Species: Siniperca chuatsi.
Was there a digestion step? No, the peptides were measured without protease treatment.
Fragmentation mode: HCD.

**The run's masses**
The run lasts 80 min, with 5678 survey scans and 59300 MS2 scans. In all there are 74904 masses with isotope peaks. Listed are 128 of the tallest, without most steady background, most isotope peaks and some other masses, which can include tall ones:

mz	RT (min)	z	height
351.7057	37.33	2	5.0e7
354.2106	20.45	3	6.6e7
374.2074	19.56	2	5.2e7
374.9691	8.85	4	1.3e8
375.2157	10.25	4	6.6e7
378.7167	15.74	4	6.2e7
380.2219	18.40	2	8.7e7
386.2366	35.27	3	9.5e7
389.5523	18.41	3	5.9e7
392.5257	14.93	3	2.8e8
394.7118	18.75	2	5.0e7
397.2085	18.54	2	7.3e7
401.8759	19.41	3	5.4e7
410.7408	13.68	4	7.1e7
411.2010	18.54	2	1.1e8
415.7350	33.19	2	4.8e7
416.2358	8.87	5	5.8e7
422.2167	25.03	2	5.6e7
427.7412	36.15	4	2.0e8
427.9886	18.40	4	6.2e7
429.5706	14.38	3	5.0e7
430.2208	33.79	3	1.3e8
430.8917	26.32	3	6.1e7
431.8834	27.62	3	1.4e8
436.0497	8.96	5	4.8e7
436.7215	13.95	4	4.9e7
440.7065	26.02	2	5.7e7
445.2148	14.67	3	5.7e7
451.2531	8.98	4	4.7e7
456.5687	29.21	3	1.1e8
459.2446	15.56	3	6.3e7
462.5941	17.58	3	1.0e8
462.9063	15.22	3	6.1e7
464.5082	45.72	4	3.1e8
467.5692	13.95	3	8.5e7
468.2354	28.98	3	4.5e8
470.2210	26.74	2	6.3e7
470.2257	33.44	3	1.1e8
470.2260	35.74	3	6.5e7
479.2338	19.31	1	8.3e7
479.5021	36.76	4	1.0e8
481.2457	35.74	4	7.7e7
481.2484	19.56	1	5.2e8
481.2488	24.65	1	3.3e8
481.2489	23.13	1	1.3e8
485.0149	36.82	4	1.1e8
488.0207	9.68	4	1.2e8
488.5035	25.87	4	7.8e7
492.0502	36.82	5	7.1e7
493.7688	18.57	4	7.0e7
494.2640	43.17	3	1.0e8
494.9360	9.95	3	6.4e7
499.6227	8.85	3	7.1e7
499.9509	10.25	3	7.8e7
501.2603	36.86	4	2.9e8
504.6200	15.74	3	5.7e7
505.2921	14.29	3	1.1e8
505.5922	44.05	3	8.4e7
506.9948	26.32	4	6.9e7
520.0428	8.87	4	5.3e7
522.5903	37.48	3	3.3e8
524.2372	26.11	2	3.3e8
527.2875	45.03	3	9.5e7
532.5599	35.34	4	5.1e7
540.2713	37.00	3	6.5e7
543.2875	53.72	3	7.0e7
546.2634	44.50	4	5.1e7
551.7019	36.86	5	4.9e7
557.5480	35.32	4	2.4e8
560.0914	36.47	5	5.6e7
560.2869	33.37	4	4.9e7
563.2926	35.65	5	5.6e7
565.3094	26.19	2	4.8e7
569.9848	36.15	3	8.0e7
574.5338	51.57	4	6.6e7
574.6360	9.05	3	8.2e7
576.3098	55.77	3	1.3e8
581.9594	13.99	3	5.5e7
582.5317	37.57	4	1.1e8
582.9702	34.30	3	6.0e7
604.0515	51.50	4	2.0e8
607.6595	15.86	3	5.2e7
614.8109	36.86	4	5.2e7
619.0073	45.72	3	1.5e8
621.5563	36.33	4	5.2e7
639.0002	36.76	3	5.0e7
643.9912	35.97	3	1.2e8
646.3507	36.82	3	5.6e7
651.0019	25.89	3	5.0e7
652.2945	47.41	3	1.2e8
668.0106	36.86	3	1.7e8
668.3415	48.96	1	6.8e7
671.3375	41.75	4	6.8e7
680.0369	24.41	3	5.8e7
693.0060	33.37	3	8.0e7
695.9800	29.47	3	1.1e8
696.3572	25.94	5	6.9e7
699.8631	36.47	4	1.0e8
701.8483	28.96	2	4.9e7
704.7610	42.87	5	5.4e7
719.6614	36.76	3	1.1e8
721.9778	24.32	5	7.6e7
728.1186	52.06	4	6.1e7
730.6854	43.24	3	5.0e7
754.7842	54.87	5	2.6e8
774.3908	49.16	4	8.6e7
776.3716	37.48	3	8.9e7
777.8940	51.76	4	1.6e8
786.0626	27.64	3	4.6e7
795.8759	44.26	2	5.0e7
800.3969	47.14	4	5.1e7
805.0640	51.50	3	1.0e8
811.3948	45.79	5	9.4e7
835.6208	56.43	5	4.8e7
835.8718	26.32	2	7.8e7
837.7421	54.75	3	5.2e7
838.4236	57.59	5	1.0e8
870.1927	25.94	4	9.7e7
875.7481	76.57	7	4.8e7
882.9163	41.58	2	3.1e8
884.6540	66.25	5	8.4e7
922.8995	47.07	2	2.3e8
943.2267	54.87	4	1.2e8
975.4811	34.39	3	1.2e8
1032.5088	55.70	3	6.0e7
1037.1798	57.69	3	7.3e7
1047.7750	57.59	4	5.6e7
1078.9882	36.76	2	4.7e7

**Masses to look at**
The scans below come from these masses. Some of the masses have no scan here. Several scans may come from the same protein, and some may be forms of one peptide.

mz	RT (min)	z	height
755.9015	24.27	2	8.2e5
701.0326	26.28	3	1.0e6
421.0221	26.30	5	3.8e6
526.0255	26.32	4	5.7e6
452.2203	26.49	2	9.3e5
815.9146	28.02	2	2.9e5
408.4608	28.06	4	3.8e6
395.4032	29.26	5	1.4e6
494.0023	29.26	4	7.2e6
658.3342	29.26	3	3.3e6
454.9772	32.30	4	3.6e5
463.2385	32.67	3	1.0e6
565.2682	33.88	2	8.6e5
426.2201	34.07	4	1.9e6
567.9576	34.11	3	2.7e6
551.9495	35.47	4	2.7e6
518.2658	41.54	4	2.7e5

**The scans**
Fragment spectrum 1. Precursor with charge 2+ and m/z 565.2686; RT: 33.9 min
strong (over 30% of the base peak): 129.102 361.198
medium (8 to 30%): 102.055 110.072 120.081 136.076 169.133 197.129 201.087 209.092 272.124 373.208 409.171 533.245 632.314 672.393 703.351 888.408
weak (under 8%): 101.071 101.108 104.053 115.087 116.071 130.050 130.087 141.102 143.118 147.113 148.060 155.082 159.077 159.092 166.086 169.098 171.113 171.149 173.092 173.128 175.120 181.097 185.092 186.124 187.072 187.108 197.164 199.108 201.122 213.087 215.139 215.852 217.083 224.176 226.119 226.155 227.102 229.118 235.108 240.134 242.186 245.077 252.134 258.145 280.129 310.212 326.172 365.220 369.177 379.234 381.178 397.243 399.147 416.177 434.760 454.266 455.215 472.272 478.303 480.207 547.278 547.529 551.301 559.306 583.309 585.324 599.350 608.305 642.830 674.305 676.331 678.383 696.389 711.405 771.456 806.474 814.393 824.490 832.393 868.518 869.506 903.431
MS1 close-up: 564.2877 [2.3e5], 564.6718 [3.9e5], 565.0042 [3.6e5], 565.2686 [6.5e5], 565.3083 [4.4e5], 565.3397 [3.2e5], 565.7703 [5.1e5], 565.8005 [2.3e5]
Fragment assignments: 102.055 a1, 159.092 immonium W, 175.120 y1, 199.108 a2, 209.092 b2-H2O, 227.102 b2, 272.124 internal AEA, 280.129 b3-H2O, 361.198 y2, 369.177 internal PAEA, 409.171 b4-H2O, 480.207 b5-H2O, 533.245 y4, 632.314 y5, 703.351 y6, 832.393 y7, 903.431 y8
Hits: {"EPAEAVGDWR": "99%"}
Protein: Troponin I (B9VJM2, Siniperca chuatsi)

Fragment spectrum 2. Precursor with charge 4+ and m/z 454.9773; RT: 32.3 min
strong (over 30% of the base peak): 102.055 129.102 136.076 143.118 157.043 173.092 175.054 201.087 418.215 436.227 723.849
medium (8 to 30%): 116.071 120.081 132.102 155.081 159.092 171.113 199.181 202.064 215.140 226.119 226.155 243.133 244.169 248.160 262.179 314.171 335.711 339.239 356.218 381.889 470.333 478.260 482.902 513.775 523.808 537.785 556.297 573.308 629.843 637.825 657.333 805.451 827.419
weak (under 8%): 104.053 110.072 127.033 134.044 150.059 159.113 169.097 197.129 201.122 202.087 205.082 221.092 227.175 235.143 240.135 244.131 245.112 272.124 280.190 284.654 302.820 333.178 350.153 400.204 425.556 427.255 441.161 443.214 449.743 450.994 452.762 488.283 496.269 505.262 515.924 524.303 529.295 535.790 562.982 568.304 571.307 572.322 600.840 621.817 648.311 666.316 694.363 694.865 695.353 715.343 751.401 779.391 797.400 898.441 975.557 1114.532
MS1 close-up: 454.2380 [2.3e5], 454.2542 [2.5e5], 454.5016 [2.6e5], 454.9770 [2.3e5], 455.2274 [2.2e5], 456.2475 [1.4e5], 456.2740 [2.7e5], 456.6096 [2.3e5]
Fragment assignments: 102.055 immonium E, 134.044 y1, 159.092 immonium W, 173.092 a2, 201.087 b2, 205.082 y2, 244.131 a3, 272.124 b3, 333.178 y3, 425.556 y10+++, 443.214 b8++, 482.902 y12+++, 515.924 y13+++, 535.790 y9-H2O++, 637.825 y10++, 715.343 y12-NH3++, 723.849 y12++
Hits: {"AEAVGDWRKNIEDKAD": "99%"}
Protein: Troponin I (B9VJM2, Siniperca chuatsi)

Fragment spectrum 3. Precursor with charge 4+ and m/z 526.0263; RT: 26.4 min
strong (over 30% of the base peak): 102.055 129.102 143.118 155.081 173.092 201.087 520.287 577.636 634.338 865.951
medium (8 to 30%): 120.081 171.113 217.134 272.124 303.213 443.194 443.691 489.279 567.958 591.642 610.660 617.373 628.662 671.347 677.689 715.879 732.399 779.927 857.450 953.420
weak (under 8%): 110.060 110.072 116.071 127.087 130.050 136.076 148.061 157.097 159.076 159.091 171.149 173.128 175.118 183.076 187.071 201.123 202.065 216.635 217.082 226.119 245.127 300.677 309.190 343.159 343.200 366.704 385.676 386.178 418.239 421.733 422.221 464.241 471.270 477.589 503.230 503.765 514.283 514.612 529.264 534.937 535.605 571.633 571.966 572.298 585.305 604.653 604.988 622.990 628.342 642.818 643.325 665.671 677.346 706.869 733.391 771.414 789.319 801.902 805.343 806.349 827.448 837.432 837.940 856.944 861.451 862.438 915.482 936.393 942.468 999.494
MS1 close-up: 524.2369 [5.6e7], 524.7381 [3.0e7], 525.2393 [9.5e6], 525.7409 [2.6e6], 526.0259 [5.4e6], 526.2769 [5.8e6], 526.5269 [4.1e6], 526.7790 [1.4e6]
Against scan 2, the neutral mass is about 284.20 Da heavier. The peaks in common include scan 2's b2 and b3. Shifted by that mass, divided by the ion's charge: that scan's y1 to 418.239 (y3 here), y2 to 489.279 (y4 here), y3 to 617.373 (y5 here), y10++ to 779.927 (y12++ here), y10+++ to 520.287 (y12+++ here).
Fragment assignments: 102.055 immonium E, 129.102 y1-H2O, 143.118 internal AV-CO, 157.097 internal VG, 159.076 internal AD-CO, 159.091 immonium W, 171.113 internal AV, 173.092 a2, 183.076 b2-H2O, 187.071 internal AD, 201.087 b2, 272.124 b3, 300.677 y5-NH3++, 303.213 y2, 309.190 y5++, 343.159 internal AVGD, 366.704 y6++, 418.239 y3, 422.221 y7-H2O++, 471.270 y4-H2O, 489.279 y4, 520.287 y12+++, 577.636 y14+++, 610.660 y15+++, 617.373 y5, 634.338 y16+++, 677.346 y17+++, 732.399 y6, 771.414 y12-NH3++, 779.927 y12++, 837.432 y13++, 837.940 y13++ M+1, 856.944 y14-H2O++, 857.450 y14-H2O++ M+1, 861.451 y7, 865.951 y14++, 915.482 y15++
Hits: {"AEAVGDWRKNIEDKADRK": "99%"}
Protein: Troponin I (B9VJM2, Siniperca chuatsi)

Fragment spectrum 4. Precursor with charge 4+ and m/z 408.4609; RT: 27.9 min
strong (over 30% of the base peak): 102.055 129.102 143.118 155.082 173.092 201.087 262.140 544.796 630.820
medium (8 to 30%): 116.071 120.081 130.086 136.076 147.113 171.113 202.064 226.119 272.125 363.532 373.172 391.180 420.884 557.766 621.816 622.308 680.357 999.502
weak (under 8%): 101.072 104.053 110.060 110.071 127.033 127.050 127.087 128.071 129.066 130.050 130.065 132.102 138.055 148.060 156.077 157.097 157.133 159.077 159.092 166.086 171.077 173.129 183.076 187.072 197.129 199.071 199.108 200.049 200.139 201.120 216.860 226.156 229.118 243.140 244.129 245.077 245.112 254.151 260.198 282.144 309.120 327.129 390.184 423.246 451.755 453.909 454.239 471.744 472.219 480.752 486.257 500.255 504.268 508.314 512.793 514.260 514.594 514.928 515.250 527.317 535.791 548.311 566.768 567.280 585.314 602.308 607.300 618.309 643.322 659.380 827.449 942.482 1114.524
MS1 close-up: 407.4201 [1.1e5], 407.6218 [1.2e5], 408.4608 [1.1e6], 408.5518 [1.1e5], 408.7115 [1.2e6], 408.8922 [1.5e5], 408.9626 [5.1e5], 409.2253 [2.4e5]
Compared with scan 2, this peptide measures about 186.07 Da lighter. The peaks in common include scan 2's b2 and b3. Shifted by that mass, divided by the ion's charge: that scan's y3 to 147.113 (y1 here), y10++ to 544.796 (y8++ here), y10+++ to 363.532 (y8+++ here), y12++ to 630.820 (y10++ here), y12+++ to 420.884 (y10+++ here).
Fragment assignments: 102.055 immonium E, 129.102 y1-H2O, 130.086 y1-NH3, 143.118 internal AV-CO, 147.113 y1, 157.097 internal VG, 159.092 immonium W, 171.113 internal AV, 173.092 a2, 183.076 b2-H2O, 201.087 b2, 244.129 a3, 245.077 internal ED, 245.112 y2-NH3, 262.140 y2, 272.125 b3, 363.532 y8+++, 373.172 y3-H2O, 391.180 y3, 420.884 y10+++, 451.755 y7++, 453.909 y11+++, 454.239 y11+++ M+1, 486.257 y4-H2O, 504.268 y4, 535.791 y8-H2O++, 544.796 y8++, 602.308 y9++, 618.309 y5, 621.816 y10-H2O++, 622.308 y10-NH3++, 630.820 y10++, 680.357 y11++
Hits: {"AEAVGDWRKNIEDK": "99%"}
Protein: Troponin I (B9VJM2, Siniperca chuatsi)

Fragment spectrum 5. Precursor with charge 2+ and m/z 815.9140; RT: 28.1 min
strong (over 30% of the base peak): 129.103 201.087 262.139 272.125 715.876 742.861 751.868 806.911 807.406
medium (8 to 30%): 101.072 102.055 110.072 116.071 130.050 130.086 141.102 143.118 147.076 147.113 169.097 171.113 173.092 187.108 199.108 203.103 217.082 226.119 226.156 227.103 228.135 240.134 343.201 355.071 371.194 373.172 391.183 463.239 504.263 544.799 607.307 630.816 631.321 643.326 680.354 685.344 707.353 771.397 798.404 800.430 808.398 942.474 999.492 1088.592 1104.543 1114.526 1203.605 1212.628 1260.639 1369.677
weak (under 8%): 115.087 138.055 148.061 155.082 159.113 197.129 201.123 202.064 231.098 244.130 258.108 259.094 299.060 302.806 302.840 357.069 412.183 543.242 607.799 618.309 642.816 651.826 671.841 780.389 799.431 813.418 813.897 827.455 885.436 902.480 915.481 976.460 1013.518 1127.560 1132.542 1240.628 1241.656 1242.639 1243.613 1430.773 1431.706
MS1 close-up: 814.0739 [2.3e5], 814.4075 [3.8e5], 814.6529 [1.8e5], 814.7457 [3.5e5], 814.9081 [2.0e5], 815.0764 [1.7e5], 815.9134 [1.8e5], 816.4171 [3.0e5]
Same neutral mass as scan 4, in a different charge state and at about the same time. Shared peaks include that scan's y1, y2, y3, y4, y5, y8++, y10++ and y11++.
Fragment assignments: 102.055 immonium E, 129.103 y1-H2O, 130.086 y1-NH3, 143.118 internal AV-CO, 147.113 y1, 171.113 internal AV, 173.092 a2, 201.087 b2, 228.135 internal NI, 244.130 a3, 262.139 y2, 272.125 b3, 371.194 b4, 373.172 y3-H2O, 391.183 y3, 504.263 y4, 543.242 b6, 544.799 y8++, 618.309 y5, 630.816 y10++, 631.321 y10++ M+1, 671.841 y11-NH3++, 680.354 y11++, 685.344 b12++, 707.353 y12-NH3++, 715.876 y12++, 742.861 b13++, 771.397 y13-H2O++, 780.389 y13++, 806.911 precursor-H2O++, 807.406 precursor-NH3++, 885.436 b8, 1013.518 b9, 1088.592 y8, 1127.560 b10, 1203.605 y9, 1240.628 b11, 1242.639 y10-H2O, 1243.613 y10-NH3, 1260.639 y10, 1369.677 b12
Hits: {"AEAVGDWRKNIEDK": "99%"}
Protein: Troponin I (B9VJM2, Siniperca chuatsi)

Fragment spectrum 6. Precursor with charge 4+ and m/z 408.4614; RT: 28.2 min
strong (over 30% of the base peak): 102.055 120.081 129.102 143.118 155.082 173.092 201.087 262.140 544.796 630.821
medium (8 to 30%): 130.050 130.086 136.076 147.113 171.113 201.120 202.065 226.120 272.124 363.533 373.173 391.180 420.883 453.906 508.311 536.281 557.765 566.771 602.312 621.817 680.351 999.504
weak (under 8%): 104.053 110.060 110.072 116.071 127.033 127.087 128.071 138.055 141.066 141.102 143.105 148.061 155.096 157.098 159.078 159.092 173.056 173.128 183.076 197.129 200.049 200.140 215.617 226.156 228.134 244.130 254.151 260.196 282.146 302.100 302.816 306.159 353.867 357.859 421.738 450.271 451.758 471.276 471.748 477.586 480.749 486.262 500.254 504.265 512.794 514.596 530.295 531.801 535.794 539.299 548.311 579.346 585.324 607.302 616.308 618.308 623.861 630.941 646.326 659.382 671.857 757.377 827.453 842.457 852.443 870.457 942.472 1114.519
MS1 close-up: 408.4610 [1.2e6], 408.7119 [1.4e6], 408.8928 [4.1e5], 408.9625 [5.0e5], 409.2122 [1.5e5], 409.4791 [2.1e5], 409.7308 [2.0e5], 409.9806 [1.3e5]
Same precursor as scan 4 and at about the same time. Shared peaks include that scan's y7++, y8++, y8+++, y9++, y10++, y10+++, y11++ and y11+++.
Fragment assignments: 102.055 immonium E, 129.102 y1-H2O, 130.086 y1-NH3, 143.118 internal AV-CO, 147.113 y1, 157.098 internal VG, 159.092 immonium W, 171.113 internal AV, 173.056 internal GD, 173.092 a2, 183.076 b2-H2O, 200.140 internal NI-CO, 201.087 b2, 228.134 internal NI, 244.130 a3, 262.140 y2, 272.124 b3, 363.533 y8+++, 373.173 y3-H2O, 391.180 y3, 420.883 y10+++, 451.758 y7++, 453.906 y11+++, 477.586 y12+++, 504.265 y4, 535.794 y8-H2O++, 536.281 y8-NH3++, 544.796 y8++, 585.324 internal WRKN, 602.312 y9++, 618.308 y5, 621.817 y10-H2O++, 630.821 y10++, 680.351 y11++
Hits: {"AEAVGDWRKNIEDK": "99%"}
Protein: Troponin I (B9VJM2, Siniperca chuatsi)

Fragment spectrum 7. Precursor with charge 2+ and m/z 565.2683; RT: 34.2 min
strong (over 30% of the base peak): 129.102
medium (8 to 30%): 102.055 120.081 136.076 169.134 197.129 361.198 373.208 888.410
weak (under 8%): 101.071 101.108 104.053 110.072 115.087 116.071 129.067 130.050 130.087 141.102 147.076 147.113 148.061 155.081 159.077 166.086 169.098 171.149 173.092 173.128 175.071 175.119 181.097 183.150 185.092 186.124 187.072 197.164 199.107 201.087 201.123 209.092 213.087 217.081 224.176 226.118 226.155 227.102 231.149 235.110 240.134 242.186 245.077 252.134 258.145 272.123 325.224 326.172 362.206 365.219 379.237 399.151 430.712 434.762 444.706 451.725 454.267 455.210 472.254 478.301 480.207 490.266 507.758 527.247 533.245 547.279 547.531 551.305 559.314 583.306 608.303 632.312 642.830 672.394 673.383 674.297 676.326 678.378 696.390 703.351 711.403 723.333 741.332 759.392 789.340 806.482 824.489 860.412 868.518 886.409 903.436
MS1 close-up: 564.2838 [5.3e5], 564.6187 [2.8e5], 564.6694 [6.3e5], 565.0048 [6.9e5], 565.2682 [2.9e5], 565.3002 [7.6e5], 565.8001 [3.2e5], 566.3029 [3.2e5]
The same precursor as scan 1 and at about the same time. Recurring here: that scan's b2, y1, y2, y4, y5, y6 and y8.
Fragment assignments: 102.055 a1, 175.119 y1, 199.107 a2, 209.092 b2-H2O, 227.102 b2, 361.198 y2, 480.207 b5-H2O, 533.245 y4, 632.312 y5, 703.351 y6, 886.409 y8-NH3, 903.436 y8
Hits: {"EPAEAVGDWR": "90%"}
Protein: Troponin I (B9VJM2, Siniperca chuatsi)

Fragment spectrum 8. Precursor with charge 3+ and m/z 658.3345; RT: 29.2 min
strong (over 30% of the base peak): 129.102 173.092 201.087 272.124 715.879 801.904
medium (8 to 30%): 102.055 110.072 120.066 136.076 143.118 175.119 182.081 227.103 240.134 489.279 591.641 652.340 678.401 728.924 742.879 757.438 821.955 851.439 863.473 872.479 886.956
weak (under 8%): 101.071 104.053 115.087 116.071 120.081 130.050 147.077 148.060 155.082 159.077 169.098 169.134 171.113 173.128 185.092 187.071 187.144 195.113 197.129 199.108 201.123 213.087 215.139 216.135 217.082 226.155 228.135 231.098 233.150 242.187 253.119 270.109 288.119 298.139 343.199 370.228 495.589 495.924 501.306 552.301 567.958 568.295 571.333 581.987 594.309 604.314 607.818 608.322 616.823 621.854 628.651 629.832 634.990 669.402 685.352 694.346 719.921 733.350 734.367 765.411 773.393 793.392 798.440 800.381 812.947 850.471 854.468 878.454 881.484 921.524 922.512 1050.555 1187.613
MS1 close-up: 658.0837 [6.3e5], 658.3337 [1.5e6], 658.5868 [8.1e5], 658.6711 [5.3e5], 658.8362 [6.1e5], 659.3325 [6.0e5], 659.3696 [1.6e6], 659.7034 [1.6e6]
Compared with scan 3, the neutral mass is about 128.09 Da lighter. Recurring here: that scan's b2 and b3. Moved by the same mass, divided by the ion's charge: scan 3's y2 to 175.119 (y1 here), y5 to 489.279 (y4 here), y7 to 733.350 (y6 here), y12++ to 715.879 (y11++ here), y13++ to 773.393 (y12++ here).
Fragment assignments: 102.055 immonium E, 173.092 a2, 175.119 y1, 201.087 b2, 228.135 internal AVG, 272.124 b3, 489.279 y4, 567.958 y14+++, 568.295 y14+++ M+1, 591.641 y15+++, 685.352 b12++, 715.879 y11++, 733.350 y6, 773.393 y12++, 793.392 y13-NH3++, 801.904 y13++, 851.439 y14++, 886.956 y15++
Hits: {"AEAVGDWRKNIEDKADR": "99%"}
Protein: Troponin I (B9VJM2, Siniperca chuatsi)

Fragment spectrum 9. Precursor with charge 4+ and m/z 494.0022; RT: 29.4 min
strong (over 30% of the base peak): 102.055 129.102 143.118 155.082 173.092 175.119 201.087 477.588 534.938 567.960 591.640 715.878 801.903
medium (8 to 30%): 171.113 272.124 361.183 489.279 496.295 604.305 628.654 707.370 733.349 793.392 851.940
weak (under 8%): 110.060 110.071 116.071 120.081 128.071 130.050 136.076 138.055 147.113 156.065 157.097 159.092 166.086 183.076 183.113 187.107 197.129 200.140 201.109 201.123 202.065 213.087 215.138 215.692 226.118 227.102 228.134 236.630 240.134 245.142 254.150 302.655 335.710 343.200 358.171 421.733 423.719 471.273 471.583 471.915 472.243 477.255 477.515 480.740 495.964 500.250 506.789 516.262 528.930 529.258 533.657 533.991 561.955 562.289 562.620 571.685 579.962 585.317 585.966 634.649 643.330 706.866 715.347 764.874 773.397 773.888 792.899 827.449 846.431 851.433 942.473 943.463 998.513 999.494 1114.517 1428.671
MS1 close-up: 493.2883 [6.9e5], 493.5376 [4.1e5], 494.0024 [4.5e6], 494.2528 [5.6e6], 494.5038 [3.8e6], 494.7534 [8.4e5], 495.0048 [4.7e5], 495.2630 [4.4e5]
The same neutral mass as scan 8, in a different charge state and at about the same time. Recurring here: scan 8's y4, y6, y11++, y12++, y13++, y14++, y14+++ and y15+++.
Fragment assignments: 102.055 immonium E, 129.102 internal VG-CO, 143.118 internal AV-CO, 157.097 internal VG, 159.092 immonium W, 171.113 internal AV, 173.092 a2, 175.119 y1, 183.076 b2-H2O, 200.140 internal KA, 201.087 b2, 228.134 internal NI, 236.630 y4-NH3++, 245.142 y4++, 272.124 b3, 302.655 y5++, 358.171 y6-H2O++, 361.183 y3, 423.719 y7++, 477.588 y11+++, 480.740 y8++, 489.279 y4, 534.938 y13+++, 561.955 b15+++, 562.289 b15+++ M+1, 562.620 b15+++ M+2, 567.960 y14+++, 591.640 y15+++, 604.305 y5, 634.649 y16+++, 707.370 y11-NH3++, 715.878 y11++, 733.349 y6, 764.874 y12-NH3++, 773.397 y12++, 792.899 y13-H2O++, 793.392 y13-NH3++, 801.903 y13++, 846.431 y7, 851.433 y14++, 851.940 y14++ M+1, 942.473 y8-H2O
Hits: {"AEAVGDWRKNIEDKADR": "99%"}
Protein: Troponin I (B9VJM2, Siniperca chuatsi)

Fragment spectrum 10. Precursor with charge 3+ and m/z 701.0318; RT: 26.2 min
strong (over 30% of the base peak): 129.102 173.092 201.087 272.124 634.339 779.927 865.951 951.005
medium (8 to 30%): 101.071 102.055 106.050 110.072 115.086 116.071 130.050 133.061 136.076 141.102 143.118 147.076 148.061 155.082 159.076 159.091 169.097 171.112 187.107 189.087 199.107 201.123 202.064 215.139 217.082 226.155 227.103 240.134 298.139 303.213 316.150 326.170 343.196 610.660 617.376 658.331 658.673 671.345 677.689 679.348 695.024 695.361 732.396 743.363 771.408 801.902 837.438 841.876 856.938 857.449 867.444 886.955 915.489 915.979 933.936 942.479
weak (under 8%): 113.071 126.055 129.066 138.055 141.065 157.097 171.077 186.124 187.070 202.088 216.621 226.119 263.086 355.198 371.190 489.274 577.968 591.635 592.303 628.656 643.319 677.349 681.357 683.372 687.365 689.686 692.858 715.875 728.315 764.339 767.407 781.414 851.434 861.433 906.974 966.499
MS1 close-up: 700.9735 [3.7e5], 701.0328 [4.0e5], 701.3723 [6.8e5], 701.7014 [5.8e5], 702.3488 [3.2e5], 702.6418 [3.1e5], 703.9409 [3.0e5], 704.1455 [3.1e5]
Same neutral mass as scan 3, at another charge and at about the same time. Shared peaks include scan 3's y7, y12++, y13++, y14++, y15++, y15+++, y16+++ and y17+++.
Fragment assignments: 102.055 immonium E, 129.102 y1-H2O, 159.091 immonium W, 173.092 a2, 201.087 b2, 272.124 b3, 303.213 y2, 343.196 a4, 371.190 b4, 489.274 y4, 610.660 y15+++, 617.376 y5, 634.339 y16+++, 677.349 y17+++, 677.689 y17+++ M+1, 695.024 precursor-H2O+++, 695.361 precursor-NH3+++, 732.396 y6, 771.408 y12-NH3++, 779.927 y12++, 837.438 y13++, 856.938 y14-H2O++, 857.449 y14-NH3++, 861.433 y7, 865.951 y14++, 906.974 y15-NH3++, 915.489 y15++, 942.479 y16-NH3++, 951.005 y16++
Hits: {"AEAVGDWRKNIEDKADRK": "99%"}
Protein: Troponin I (B9VJM2, Siniperca chuatsi)

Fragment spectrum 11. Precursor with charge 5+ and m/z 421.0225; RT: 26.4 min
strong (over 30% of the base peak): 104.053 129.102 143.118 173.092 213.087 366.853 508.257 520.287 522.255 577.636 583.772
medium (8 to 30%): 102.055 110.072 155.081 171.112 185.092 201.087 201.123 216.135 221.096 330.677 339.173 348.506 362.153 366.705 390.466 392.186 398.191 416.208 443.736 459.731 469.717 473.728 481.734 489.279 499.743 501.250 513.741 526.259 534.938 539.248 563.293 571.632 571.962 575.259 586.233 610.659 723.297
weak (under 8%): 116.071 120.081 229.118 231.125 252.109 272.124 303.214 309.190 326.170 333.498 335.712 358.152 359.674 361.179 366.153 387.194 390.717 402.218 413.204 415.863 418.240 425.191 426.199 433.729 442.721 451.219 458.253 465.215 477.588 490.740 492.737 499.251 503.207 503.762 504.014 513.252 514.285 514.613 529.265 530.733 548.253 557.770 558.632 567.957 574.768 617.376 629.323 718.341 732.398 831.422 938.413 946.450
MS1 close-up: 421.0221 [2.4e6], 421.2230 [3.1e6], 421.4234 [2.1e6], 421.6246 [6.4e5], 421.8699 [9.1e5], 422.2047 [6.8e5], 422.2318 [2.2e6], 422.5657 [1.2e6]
The same neutral mass as scan 3, at another charge and at about the same time. Recurring here: scan 3's y4, y5, y5++, y6, y6++, y12+++, y14+++ and y15+++.
Fragment assignments: 102.055 immonium E, 129.102 y1-H2O, 173.092 a2, 201.087 b2, 272.124 b3, 303.214 y2, 309.190 y5++, 366.705 y6++, 418.240 y3, 489.279 y4, 520.287 y12+++, 558.632 y13+++, 577.636 y14+++, 610.659 y15+++, 617.376 y5, 732.398 y6
Hits: {"AEAVGDWRKNIEDKADRK": "99%"}
Protein: Troponin I (B9VJM2, Siniperca chuatsi)

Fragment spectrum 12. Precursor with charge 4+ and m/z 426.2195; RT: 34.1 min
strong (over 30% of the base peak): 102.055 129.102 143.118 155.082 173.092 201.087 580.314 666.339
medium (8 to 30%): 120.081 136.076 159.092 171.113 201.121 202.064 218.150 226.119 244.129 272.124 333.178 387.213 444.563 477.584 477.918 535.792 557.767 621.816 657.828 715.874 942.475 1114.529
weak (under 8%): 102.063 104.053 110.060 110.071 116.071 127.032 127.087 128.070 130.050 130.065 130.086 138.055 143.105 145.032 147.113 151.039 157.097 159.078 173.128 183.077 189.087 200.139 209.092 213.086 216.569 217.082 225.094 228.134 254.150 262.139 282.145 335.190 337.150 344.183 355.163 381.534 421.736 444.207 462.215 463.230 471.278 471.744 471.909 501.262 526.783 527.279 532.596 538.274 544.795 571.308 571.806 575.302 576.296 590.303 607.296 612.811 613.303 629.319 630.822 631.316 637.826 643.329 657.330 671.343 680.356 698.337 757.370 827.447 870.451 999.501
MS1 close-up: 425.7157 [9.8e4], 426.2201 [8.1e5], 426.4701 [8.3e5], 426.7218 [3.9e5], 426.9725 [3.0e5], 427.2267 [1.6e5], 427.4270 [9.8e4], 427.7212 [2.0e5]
Against scan 6, the neutral mass is about 71.03 Da heavier. Shared peaks include scan 6's b2 and b3. Moved by the same mass, divided by the ion's charge: scan 6's y1 to 218.150 (y2 here), y2 to 333.178 (y3 here), y3 to 462.215 (y4 here), y4 to 575.302 (y5 here), y8++ to 580.314 (y9++ here).
Fragment assignments: 102.055 immonium E, 129.102 internal VG-CO, 143.118 internal AV-CO, 157.097 internal VG, 159.092 immonium W, 171.113 internal AV, 173.092 a2, 183.077 b2-H2O, 200.139 y2-H2O, 201.087 b2, 201.121 y2-NH3, 218.150 y2, 228.134 internal NI, 244.129 a3, 272.124 b3, 333.178 y3, 387.213 y9+++, 444.207 y4-H2O, 444.563 y11+++, 462.215 y4, 477.584 y12+++, 477.918 y12+++ M+1, 501.262 y13+++, 538.274 b14+++, 571.308 y9-H2O++, 571.806 y9-NH3++, 575.302 y5, 580.314 y9++, 629.319 y10-NH3++, 637.826 y10++, 657.330 y11-H2O++, 657.828 y11-NH3++, 666.339 y11++, 671.343 y6-H2O, 715.874 y12++
Hits: {"AEAVGDWRKNIEDKA": "99%"}
Protein: Troponin I (B9VJM2, Siniperca chuatsi)

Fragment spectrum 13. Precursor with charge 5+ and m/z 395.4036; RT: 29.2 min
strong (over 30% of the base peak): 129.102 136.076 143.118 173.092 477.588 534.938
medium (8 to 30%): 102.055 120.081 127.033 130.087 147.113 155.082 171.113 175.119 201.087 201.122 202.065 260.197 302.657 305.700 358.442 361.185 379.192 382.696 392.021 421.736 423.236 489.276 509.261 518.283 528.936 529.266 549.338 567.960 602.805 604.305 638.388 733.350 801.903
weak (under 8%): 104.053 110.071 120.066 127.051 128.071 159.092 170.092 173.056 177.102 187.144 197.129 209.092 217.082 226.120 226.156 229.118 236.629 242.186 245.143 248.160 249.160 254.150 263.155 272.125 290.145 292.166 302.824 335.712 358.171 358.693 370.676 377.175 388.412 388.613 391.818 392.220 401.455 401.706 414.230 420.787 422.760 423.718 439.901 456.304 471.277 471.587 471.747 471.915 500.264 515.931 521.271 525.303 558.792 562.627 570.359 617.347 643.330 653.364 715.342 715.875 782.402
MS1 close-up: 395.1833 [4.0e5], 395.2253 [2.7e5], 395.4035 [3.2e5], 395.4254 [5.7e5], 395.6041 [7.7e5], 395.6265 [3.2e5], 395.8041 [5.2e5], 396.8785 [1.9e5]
The same neutral mass as scan 8, at another charge and at about the same time. The peaks in common include scan 8's b2, b3, y1, y4, y6, y11++, y13++ and y14+++.
Fragment assignments: 102.055 immonium E, 159.092 immonium W, 173.092 a2, 175.119 y1, 201.087 b2, 236.629 y4-NH3++, 245.143 y4++, 272.125 b3, 290.145 y2, 302.657 y5++, 358.171 y6-H2O++, 361.185 y3, 423.718 y7++, 477.588 y11+++, 489.276 y4, 515.931 y12+++, 534.938 y13+++, 567.960 y14+++, 604.305 y5, 715.342 y6-H2O, 715.875 y11++, 733.350 y6, 801.903 y13++
Hits: {"AEAVGDWRKNIEDKADR": "99%"}
Protein: Troponin I (B9VJM2, Siniperca chuatsi)

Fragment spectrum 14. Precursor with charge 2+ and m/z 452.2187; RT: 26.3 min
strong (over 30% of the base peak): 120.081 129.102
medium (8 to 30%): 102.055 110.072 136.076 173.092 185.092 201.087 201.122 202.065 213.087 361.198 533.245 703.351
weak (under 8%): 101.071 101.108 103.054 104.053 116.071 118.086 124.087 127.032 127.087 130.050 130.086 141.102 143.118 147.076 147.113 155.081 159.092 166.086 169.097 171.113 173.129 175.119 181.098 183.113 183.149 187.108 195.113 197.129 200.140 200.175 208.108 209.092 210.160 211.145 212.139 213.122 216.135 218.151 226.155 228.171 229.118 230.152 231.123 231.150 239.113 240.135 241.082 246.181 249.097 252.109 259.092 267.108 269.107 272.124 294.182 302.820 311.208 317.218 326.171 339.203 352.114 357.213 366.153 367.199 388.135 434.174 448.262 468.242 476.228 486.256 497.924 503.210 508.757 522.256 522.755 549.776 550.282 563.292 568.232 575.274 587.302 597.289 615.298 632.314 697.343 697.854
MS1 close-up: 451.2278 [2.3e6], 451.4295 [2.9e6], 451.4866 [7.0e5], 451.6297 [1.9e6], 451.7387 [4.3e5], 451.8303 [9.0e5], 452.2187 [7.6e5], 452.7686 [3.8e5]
Relative to scan 7, the neutral mass is about 226.10 Da lighter. Shared peaks include that scan's y1, y2, y4, y5 and y6.
Fragment assignments: 102.055 immonium E, 159.092 immonium W, 173.092 a2, 175.119 y1, 201.087 b2, 272.124 b3, 361.198 y2, 476.228 y3, 533.245 y4, 632.314 y5, 703.351 y6
Hits: {"AEAVGDWR": "95%"}
Protein: Troponin I (B9VJM2, Siniperca chuatsi)
Another precursor seems to contribute: KVEEEFPDLSKHNNHMAKV/5 at m/z 451.23, with 118.086 y1, 228.171 b2, 246.181 y2, 317.218 y3, 357.213 b3, 448.262 y4, 486.256 b4, 615.298 b5

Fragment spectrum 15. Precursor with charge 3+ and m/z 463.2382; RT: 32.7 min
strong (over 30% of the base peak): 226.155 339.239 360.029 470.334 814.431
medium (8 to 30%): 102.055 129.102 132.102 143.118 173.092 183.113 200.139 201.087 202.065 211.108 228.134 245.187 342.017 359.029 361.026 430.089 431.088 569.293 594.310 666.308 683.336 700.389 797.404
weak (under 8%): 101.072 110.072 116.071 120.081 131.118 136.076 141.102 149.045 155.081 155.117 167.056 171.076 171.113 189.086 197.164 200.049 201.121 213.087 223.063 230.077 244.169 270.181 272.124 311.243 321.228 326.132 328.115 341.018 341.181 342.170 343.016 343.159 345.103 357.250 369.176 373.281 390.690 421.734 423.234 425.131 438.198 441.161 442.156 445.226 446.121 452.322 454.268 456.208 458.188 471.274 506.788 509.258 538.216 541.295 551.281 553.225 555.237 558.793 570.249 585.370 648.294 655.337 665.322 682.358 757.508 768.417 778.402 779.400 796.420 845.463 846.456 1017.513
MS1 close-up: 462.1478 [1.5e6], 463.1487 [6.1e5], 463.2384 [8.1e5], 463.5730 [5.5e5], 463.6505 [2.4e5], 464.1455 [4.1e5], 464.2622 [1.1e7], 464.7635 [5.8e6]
Compared with scan 5, this peptide measures about 243.12 Da lighter. Shared peaks include that scan's b2 and b3. Moved by the same mass, divided by the ion's charge: scan 5's y8 to 845.463 (y6 here), y8++ to 423.234 (y6++ here), y10 to 1017.513 (y8 here), y10++ to 509.258 (y8++ here), y11++ to 558.793 (y9++ here).
Fragment assignments: 102.055 immonium E, 173.092 a2, 201.087 b2, 272.124 b3, 423.234 y6++, 509.258 y8++, 558.793 y9++, 594.310 y10++, 845.463 y6, 1017.513 y8
Hits: {"AEAVGDWRKNIE": "90%"}
Protein: Troponin I (B9VJM2, Siniperca chuatsi)

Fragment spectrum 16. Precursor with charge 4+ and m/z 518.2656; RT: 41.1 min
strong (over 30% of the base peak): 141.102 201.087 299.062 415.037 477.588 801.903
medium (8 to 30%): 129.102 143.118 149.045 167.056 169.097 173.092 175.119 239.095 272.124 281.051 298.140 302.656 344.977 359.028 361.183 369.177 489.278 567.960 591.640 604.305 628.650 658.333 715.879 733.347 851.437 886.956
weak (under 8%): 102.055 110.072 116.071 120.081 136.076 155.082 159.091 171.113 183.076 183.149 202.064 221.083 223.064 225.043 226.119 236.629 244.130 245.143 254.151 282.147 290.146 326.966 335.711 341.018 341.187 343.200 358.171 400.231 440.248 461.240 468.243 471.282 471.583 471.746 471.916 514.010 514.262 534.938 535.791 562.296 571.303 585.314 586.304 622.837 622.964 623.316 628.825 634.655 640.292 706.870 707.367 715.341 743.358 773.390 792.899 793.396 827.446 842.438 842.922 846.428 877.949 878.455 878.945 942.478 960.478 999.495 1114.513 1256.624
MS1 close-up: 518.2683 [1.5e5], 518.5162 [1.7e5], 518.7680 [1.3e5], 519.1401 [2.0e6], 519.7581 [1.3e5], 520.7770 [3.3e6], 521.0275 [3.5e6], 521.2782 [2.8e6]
Compared with scan 8, the neutral mass is about 97.05 Da heavier. Shared peaks include that scan's y6, y11++, y12++, y13++, y14++, y14+++, y15++ and y15+++. Shifted by that mass: that scan's b2 to 298.140 (b3 here), b3 to 369.177 (b4 here).
Fragment assignments: 102.055 immonium E, 141.102 a2, 143.118 internal AV-CO, 159.091 immonium W, 169.097 b2, 171.113 internal AV, 173.092 internal AE-CO, 175.119 y1, 183.076 internal AE-H2O, 201.087 internal AE, 236.629 y4-NH3++, 244.130 internal DK, 245.143 y4++, 272.124 internal AEA, 290.146 y2, 298.140 b3, 302.656 y5++, 358.171 y6-H2O++, 361.183 y3, 369.177 b4, 440.248 a5, 468.243 b5, 471.282 internal WRK, 477.588 y11+++, 489.278 y4, 514.010 precursor-NH3++++, 514.262 precursor-NH3++++ M+1, 534.938 y13+++, 567.960 y14+++, 591.640 y15+++, 604.305 y5, 622.837 y10++, 634.655 y16+++, 640.292 b7, 658.333 y17+++, 706.870 y11-H2O++, 707.367 y11-NH3++, 715.341 y6-H2O, 715.879 y11++, 733.347 y6, 773.390 y12++, 792.899 y13-H2O++, 793.396 y13-NH3++, 801.903 y13++, 842.438 y14-H2O++, 842.922 y14-NH3++, 846.428 y7, 851.437 y14++, 877.949 y15-H2O++, 878.455 y15-H2O++ M+1, 886.956 y15++, 960.478 y8
Hits: {"PAEAVGDWRKNIEDKADR": "99%"}
Protein: Troponin I (B9VJM2, Siniperca chuatsi)

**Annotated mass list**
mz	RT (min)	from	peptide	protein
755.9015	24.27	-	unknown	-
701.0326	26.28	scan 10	AEAVGDWRKNIEDKADRK	Troponin I (B9VJM2)
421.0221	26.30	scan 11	AEAVGDWRKNIEDKADRK	Troponin I (B9VJM2)
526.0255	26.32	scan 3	AEAVGDWRKNIEDKADRK	Troponin I (B9VJM2)
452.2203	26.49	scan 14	AEAVGDWR	Troponin I (B9VJM2)
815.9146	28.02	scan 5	AEAVGDWRKNIEDK	Troponin I (B9VJM2)
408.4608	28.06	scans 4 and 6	AEAVGDWRKNIEDK	Troponin I (B9VJM2)
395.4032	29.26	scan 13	AEAVGDWRKNIEDKADR	Troponin I (B9VJM2)
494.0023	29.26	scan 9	AEAVGDWRKNIEDKADR	Troponin I (B9VJM2)
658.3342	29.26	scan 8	AEAVGDWRKNIEDKADR	Troponin I (B9VJM2)
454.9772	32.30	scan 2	AEAVGDWRKNIEDKAD	Troponin I (B9VJM2)
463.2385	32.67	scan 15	AEAVGDWRKNIE	Troponin I (B9VJM2)
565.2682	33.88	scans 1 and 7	EPAEAVGDWR	Troponin I (B9VJM2)
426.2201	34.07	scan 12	AEAVGDWRKNIEDKA	Troponin I (B9VJM2)
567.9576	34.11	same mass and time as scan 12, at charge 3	AEAVGDWRKNIEDKA	Troponin I (B9VJM2)
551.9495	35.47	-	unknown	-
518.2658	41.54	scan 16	PAEAVGDWRKNIEDKADR	Troponin I (B9VJM2)

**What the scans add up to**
- Scans 1, 2, 3, 4, 5, 6, 7, 8, 9, 10, 11, 12, 13, 14, 15 and 16: 9 peptides of Troponin I (B9VJM2, Siniperca chuatsi). These scans cover residues 146-165 of its 171 residues.